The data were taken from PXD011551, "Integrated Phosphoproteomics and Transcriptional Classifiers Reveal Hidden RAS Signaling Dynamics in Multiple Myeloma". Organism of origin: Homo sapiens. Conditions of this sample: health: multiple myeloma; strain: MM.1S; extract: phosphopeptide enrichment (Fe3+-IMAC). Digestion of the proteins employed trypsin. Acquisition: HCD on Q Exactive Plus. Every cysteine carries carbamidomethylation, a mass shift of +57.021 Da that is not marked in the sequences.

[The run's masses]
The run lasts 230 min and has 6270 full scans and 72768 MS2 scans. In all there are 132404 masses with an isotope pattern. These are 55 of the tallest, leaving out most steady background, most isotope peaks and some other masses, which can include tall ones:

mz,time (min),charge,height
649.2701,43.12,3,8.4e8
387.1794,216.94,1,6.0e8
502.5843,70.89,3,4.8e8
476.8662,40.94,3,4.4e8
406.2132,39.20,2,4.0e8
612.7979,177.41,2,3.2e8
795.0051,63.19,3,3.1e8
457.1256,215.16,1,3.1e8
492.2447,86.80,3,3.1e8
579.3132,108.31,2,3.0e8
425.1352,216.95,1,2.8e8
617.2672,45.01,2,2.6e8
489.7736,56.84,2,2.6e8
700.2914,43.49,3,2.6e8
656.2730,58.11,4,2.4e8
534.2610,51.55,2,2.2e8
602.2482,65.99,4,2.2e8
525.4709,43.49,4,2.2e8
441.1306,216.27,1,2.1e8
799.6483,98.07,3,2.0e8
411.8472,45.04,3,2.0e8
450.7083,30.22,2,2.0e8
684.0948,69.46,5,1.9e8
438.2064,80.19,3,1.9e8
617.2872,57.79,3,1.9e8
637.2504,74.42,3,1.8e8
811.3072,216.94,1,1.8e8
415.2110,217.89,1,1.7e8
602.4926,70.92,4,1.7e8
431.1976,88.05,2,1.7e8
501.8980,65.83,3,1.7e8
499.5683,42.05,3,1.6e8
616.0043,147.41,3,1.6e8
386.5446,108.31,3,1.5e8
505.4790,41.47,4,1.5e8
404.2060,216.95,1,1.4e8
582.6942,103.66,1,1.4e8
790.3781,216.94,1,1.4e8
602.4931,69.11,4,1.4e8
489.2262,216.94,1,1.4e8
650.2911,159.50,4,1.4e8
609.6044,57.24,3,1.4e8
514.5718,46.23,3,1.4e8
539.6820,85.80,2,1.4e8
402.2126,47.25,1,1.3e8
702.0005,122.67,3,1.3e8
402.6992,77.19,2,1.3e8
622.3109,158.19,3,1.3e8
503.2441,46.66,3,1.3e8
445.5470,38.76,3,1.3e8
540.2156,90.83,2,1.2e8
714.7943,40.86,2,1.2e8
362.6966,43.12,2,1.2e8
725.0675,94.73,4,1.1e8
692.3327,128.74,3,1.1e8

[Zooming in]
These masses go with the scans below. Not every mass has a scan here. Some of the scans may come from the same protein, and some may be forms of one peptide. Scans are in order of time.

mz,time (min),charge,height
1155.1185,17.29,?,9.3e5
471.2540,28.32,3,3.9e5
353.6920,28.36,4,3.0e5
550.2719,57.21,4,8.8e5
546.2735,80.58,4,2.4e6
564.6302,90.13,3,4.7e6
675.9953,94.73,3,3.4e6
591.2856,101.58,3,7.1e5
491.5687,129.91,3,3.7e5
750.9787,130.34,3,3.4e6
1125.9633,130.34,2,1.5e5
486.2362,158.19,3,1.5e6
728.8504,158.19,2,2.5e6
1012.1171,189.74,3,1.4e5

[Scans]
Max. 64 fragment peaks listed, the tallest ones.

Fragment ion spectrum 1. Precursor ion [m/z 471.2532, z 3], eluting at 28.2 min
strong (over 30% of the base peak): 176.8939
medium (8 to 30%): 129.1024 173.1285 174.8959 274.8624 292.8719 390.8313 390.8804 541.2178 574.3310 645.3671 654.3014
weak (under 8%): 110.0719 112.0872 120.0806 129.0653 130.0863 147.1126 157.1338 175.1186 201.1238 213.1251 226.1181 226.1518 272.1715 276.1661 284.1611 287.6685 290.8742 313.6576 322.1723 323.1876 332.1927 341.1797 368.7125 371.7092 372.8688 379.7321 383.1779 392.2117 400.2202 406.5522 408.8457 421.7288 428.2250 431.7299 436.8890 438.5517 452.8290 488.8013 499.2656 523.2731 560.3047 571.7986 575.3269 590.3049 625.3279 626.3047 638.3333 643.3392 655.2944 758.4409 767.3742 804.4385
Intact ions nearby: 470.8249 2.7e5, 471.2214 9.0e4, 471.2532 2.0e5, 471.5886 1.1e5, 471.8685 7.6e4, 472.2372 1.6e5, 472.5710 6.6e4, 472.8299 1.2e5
Peak assignments: 129.1024 y1-H2O, 654.3014 b7, 645.3671 y8, 574.3310 y7, 541.2178 b6, 110.0719 H immonium, 130.0863 y1-NH3, 147.1126 y1, 626.3047 a7, 590.3049 b7-CH4SO, 201.1238 y2-NH3, 332.1927 y4, 287.6685 y7++, 323.1876 y8++, 379.7321 y9++
Possible identities:
* M(ox)GHAGAIIAGGKGGAK, probability 90%

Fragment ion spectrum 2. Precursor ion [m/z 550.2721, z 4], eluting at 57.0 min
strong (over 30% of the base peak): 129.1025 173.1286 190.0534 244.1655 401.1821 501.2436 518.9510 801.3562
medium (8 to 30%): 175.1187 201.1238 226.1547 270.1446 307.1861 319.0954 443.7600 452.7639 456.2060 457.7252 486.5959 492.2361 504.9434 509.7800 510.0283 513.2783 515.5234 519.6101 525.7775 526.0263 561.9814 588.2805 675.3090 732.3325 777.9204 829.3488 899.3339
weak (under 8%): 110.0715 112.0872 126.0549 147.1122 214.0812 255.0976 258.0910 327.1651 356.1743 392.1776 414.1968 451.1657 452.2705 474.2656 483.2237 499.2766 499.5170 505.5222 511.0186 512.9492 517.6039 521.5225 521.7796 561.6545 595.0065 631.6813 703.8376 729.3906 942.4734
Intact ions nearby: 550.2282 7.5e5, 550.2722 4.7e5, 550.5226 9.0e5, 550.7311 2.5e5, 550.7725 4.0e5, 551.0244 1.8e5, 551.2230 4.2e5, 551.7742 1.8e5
Peak assignments: 244.1655 y3++, 190.0534 b1, 525.7775 b9++, 307.1861 y5-H3PO4++, 175.1187 y1, 319.0954 b2, 777.9204 y14-H3PO4++, 255.0976 b2-CH4SO, 356.1743 y5++, 729.3906 y13-H3PO4++, 112.0872 R-NH3 immonium
Possible identities:
* (ac)-M(ox)EVKPPPGRPQPDS(ph)GRRR, probability 90%

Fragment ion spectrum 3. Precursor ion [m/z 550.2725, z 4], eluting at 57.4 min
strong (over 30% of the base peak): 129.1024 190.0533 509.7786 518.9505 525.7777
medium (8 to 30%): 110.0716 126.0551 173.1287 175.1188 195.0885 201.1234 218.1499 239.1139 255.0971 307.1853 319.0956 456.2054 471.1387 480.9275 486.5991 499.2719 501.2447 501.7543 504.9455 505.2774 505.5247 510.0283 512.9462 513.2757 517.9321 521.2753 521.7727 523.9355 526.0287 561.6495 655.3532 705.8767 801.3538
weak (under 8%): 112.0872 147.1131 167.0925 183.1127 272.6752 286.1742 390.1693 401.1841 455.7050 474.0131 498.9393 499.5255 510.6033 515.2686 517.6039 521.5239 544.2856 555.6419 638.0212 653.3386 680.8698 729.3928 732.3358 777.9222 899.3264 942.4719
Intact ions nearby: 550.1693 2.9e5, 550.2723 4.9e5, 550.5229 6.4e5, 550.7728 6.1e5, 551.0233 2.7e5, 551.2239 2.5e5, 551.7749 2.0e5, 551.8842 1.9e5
Same precursor as scan 2 and at about the same time. The peaks in common include scan 2's b1, b2, b9++ and y1.
Peak assignments: 525.7777 b9++, 190.0533 b1, 307.1853 y5-H3PO4++, 319.0956 b2, 175.1188 y1, 255.0971 b2-CH4SO, 777.9222 y14-H3PO4++, 680.8698 y12-H3PO4++, 729.3928 y13-H3PO4++, 272.6752 y4++, 112.0872 R-NH3 immonium, 390.1693 a3
Possible identities:
* (ac)-M(ox)EVKPPPGRPQPDS(ph)GRRR, probability 99%

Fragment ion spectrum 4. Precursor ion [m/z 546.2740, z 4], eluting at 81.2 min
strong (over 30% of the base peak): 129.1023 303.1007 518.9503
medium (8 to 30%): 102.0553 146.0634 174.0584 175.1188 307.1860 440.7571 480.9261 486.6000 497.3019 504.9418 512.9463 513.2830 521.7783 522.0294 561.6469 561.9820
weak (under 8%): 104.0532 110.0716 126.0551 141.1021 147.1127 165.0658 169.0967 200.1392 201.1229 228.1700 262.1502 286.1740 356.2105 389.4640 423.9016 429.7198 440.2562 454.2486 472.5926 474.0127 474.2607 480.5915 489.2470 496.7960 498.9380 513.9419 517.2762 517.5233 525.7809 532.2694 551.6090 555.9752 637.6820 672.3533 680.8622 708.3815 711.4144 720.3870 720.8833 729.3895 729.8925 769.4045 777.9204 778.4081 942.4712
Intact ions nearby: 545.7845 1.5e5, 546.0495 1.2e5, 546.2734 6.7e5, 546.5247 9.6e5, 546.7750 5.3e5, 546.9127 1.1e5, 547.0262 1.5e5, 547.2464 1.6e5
Relative to scan 2, this peptide measures about 15.99 Da lighter. Recurring here: scan 2's y1. Moved by the same mass: scan 2's b1 to 174.0584, b2 to 303.1007.
Peak assignments: 303.1007 b2, 174.0584 b1, 521.7783 precursor-H3PO4++++, 307.1860 y5-H3PO4++, 522.0294 precursor-H3PO4++++ M+1, 175.1188 y1, 102.0553 E immonium, 146.0634 a1, 680.8622 y12-H3PO4++, 104.0532 M immonium, 551.6090 y14+++, 729.8925 y13-H3PO4++ M+1, 729.3895 y13-H3PO4++, 777.9204 y14-H3PO4++, 525.7809 y9-H3PO4++
Possible identities:
* (ac)-MEVKPPPGRPQPDS(ph)GRRR, probability 90%

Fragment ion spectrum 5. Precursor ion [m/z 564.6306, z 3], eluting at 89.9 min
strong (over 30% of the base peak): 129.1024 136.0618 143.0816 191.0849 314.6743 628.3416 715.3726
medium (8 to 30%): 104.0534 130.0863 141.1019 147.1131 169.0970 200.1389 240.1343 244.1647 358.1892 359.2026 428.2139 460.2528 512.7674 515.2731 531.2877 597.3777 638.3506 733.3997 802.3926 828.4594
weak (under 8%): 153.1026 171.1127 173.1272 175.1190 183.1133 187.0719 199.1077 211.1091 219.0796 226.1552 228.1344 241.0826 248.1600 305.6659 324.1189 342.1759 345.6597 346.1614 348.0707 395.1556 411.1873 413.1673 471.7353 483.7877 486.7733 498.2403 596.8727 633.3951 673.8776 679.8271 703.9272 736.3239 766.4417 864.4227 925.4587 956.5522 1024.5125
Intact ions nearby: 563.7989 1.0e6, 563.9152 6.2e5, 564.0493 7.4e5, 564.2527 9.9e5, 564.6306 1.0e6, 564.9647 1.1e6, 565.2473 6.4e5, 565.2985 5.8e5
Peak assignments: 628.3416 y6, 715.3726 y7, 314.6743 y6++, 828.4594 y8, 359.2026 y3, 638.3506 b6-H3PO4, 460.2528 y4, 531.2877 y5, 733.3997 y14-H3PO4++, 358.1892 y7++, 428.2139 b4-H3PO4, 736.3239 b6, 766.4417 b7-H3PO4, 175.1190 y1, 305.6659 y6-H2O++, 342.1759 y3-NH3, 956.5522 y9, 483.7877 b9-H3PO4++, 864.4227 b7
Possible identities:
* KTES(ph)PIKLSPATPSR, probability 75%
* KT(ph)ESPIKLSPATPSR, probability 25%
These differ only in where the modification sits.

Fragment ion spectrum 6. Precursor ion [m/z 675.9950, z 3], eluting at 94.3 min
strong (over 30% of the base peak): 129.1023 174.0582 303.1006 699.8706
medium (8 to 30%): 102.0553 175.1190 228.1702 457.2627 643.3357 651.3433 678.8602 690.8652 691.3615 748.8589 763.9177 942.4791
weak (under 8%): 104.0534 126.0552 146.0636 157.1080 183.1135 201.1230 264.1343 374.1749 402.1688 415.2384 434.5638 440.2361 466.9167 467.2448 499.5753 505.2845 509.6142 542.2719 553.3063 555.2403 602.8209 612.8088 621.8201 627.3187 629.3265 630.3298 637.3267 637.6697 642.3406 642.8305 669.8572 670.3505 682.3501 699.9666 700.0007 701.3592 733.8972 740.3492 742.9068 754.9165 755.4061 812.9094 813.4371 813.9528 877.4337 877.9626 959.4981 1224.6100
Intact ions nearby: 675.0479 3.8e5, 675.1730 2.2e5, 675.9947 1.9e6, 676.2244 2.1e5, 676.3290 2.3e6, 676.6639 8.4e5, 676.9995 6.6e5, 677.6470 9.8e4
Compared with scan 4, the neutral mass is about 156.10 Da lighter. Recurring here: scan 4's b1, b2 and y1.
Peak assignments: 699.8706 y13-H3PO4++, 303.1006 b2, 174.0582 b1, 748.8589 y13++, 175.1190 y1, 678.8602 b12++, 457.2627 y4-H3PO4, 763.9177 y14-H3PO4++, 651.3433 y12-H3PO4++, 102.0553 E immonium, 643.3357 precursor-H3PO4+++, 228.1702 VK internal, 146.0636 a1, 402.1688 b3, 669.8572 b12-H2O++, 555.2403 y4, 621.8201 b11-NH3++, 670.3505 b12-NH3++, 374.1749 a3, 602.8209 y11-H3PO4++, 812.9094 y14++, 630.3298 b11++, 627.3187 b5, 740.3492 y13-NH3++, 104.0534 M immonium, 505.2845 PPPGR internal, 542.2719 y14+++, 157.1080 y1-H2O
Possible identities:
* (ac)-MEVKPPPGRPQPDS(ph)GRR, probability 99%

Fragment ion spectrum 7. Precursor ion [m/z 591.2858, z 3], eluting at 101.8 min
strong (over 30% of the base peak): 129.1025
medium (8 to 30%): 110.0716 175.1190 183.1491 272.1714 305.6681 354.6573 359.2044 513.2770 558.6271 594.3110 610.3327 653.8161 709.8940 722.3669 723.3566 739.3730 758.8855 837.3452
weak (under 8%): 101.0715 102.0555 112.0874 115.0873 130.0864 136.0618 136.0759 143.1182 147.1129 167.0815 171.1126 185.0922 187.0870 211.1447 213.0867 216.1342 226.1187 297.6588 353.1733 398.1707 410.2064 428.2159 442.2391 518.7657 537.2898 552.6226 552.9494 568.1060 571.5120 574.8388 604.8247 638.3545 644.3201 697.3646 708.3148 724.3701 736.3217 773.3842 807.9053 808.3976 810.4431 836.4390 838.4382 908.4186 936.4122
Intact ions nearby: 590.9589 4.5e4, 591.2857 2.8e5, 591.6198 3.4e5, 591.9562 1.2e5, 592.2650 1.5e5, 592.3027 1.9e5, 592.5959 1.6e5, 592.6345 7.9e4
Peak assignments: 359.2044 y3, 610.3327 y6-H3PO4, 354.6573 y6++, 175.1190 y1, 558.6271 precursor-H3PO4+++, 305.6681 y6-H3PO4++, 513.2770 y5-H3PO4, 708.3148 y6, 810.4431 y8-H3PO4, 697.3646 y7-H3PO4, 442.2391 y4-H3PO4, 428.2159 b4-H3PO4, 908.4186 y8, 102.0555 E immonium, 773.3842 y14-H3PO4++, 638.3545 b6-H3PO4, 518.7657 y9++, 736.3217 b6, 398.1707 y7++, 574.8388 y11-H3PO4++, 112.0874 R-NH3 immonium
Possible identities:
* KTES(ph)PIKLSPAT(ph)PSR, probability 90%
* KT(ph)ESPIKLSPAT(ph)PSR, probability 10%
These differ only in where the modification sits.

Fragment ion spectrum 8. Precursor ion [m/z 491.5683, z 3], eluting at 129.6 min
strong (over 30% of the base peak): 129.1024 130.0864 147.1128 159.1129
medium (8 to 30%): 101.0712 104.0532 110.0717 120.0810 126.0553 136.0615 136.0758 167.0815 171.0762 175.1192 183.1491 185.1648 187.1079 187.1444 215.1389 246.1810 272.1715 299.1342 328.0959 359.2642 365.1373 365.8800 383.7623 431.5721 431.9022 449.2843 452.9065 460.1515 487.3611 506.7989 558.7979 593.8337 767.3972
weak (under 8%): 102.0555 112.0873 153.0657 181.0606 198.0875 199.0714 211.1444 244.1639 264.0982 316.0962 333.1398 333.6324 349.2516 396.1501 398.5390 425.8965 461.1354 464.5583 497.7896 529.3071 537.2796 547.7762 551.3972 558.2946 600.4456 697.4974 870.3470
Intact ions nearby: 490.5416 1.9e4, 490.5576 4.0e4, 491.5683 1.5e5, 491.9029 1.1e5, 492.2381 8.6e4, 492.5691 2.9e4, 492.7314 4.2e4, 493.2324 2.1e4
Peak assignments: 129.1024 y1-H2O, 147.1128 y1, 130.0864 y1-NH3, 449.2843 y8-H3PO4++, 383.7623 y7-H3PO4++, 246.1810 y2, 506.7989 y9-H3PO4++, 487.3611 y4, 101.0712 a1, 460.1515 b4-H2O, 359.2642 y3, 299.1342 b3-CH4SO, 104.0532 M immonium, 199.0714 b2-NH3, 349.2516 y6++, 600.4456 y5, 461.1354 b4-NH3, 198.0875 b2-H2O, 697.4974 y6
Possible identities:
* QSM(ox)DMS(ph)PIKIVK, probability 99%

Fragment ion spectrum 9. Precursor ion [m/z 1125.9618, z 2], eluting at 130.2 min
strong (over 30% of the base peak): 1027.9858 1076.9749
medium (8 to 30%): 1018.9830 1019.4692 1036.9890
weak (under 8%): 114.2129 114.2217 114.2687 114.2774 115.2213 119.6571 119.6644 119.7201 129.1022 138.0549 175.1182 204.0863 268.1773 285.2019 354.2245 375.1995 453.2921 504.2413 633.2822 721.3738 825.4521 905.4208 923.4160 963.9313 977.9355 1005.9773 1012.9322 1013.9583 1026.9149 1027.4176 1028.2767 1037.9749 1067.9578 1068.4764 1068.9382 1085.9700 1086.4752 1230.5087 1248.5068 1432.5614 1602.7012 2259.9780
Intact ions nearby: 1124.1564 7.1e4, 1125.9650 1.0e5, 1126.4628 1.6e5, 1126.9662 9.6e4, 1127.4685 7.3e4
Peak assignments: 1076.9749 precursor-H3PO4++, 175.1182 y1, 1248.5068 y10, 285.2019 b2, 721.3738 b6, 453.2921 b4-H3PO4, 354.2245 b3-H3PO4, 375.1995 y3, 1432.5614 y12-H3PO4, 504.2413 y4, 633.2822 y5, 1012.9322 y17-H3PO4++, 905.4208 b8-H3PO4, 1230.5087 y10-H2O, 268.1773 b2-NH3
Possible identities:
* KRS(ph)VAVS(ph)DEEEVEEEAER, probability 99%

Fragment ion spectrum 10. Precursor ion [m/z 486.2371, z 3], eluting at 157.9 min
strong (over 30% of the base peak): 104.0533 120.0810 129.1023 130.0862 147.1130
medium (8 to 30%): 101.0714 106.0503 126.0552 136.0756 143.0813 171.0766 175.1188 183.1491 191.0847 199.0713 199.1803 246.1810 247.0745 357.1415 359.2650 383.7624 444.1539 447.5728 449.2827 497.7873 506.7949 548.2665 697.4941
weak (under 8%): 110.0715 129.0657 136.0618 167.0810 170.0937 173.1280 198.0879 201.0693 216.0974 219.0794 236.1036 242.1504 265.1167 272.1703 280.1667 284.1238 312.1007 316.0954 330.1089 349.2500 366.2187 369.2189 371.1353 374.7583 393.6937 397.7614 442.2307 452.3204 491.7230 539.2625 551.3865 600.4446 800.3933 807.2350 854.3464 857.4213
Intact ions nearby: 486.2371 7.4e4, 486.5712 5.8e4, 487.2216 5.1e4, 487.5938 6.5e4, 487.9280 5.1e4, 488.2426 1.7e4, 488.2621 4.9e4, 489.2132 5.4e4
Compared with scan 8, the neutral mass is about 15.99 Da lighter. Shared peaks include that scan's y1, y2, y3, y5, y6 and y6++.
Peak assignments: 129.1023 y1-H2O, 104.0533 M immonium, 147.1130 y1, 130.0862 y1-NH3, 449.2827 y8-H3PO4++, 383.7624 y7-H3PO4++, 506.7949 y9-H3PO4++, 444.1539 b4-H2O, 246.1810 y2, 697.4941 y6, 359.2650 y3, 101.0714 a1, 199.0713 b2-NH3, 349.2500 y6++, 216.0974 b2, 198.0879 b2-H2O, 600.4446 y5, 330.1089 b3-NH3, 452.3204 PIKI internal
Possible identities:
* QSMDMS(ph)PIKIVK, probability 99%

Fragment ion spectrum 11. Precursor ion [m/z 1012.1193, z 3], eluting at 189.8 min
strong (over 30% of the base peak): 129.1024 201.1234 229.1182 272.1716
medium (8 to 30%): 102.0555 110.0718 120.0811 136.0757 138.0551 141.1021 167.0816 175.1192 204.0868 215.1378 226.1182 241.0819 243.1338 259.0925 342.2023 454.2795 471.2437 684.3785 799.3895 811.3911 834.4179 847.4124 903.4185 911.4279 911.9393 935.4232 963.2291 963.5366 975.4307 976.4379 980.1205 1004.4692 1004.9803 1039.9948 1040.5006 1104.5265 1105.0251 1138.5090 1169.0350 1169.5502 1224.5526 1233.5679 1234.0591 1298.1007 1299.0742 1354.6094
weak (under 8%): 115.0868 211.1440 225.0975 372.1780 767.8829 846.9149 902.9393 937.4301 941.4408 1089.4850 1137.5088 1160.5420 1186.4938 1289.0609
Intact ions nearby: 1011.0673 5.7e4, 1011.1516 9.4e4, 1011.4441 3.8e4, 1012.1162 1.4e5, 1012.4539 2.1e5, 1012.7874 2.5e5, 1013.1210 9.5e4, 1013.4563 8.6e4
Peak assignments: 272.1716 y2, 229.1182 b2, 201.1234 a2, 243.1338 LE internal, 342.2023 b3, 1234.0591 y21-H3PO4++ M+1, 175.1192 y1, 1105.0251 y19-H3PO4++ M+1, 1040.5006 y18-H3PO4++ M+1, 259.0925 EE internal, 1039.9948 y18-H3PO4++, 1233.5679 y21-H3PO4++, 454.2795 y4-H3PO4, 110.0718 H immonium, 215.1378 LE-CO internal, 1104.5265 y19-H3PO4++, 1169.0350 y20-H3PO4++, 241.0819 EE-H2O internal, 847.4124 y15-H3PO4++ M+1, 471.2437 b4, 1138.5090 y9, 102.0555 E immonium, 799.3895 y7-H3PO4, 846.9149 y15-H3PO4++, 767.8829 y13-H3PO4++, 372.1780 LEE internal, 225.0975 SH internal
Possible identities:
* DLLEEEEAWEASHKNDLQDTEIS(ph)PR, probability 98%

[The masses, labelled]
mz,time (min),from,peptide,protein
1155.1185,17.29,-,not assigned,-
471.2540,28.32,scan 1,M(ox)GHAGAIIAGGKGGAK,SUCLG1
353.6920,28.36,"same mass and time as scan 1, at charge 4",M(ox)GHAGAIIAGGKGGAK,SUCLG1
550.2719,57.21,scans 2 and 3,(ac)-M(ox)EVKPPPGRPQPDS(ph)GRRR,HNRNPA3
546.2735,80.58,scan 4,(ac)-MEVKPPPGRPQPDS(ph)GRRR,HNRNPA3
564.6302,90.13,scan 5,KTES(ph)PIKLSPATPSR (site uncertain),MORC2
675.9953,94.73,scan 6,(ac)-MEVKPPPGRPQPDS(ph)GRR,HNRNPA3
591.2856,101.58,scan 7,KTES(ph)PIKLSPAT(ph)PSR (site uncertain),MORC2
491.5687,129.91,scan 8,QSM(ox)DMS(ph)PIKIVK,DHX8
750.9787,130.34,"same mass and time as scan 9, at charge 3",KRS(ph)VAVS(ph)DEEEVEEEAER,MORC2
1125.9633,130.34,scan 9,KRS(ph)VAVS(ph)DEEEVEEEAER,MORC2
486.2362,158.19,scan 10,QSMDMS(ph)PIKIVK,DHX8
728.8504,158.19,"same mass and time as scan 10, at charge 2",QSMDMS(ph)PIKIVK,DHX8
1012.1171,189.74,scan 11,DLLEEEEAWEASHKNDLQDTEIS(ph)PR,RAD18

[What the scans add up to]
- Scans 2, 3, 4 and 6: 2 peptides of Heterogeneous nuclear ribonucleoprotein A3 (HNRNPA3, P51991). These scans cover residues 1-18 of its 378 residues.
- Scans 5, 7 and 9: 2 peptides of ATPase MORC2 (MORC2, Q9Y6X9). These scans cover residues 722-754 of its 1032 residues.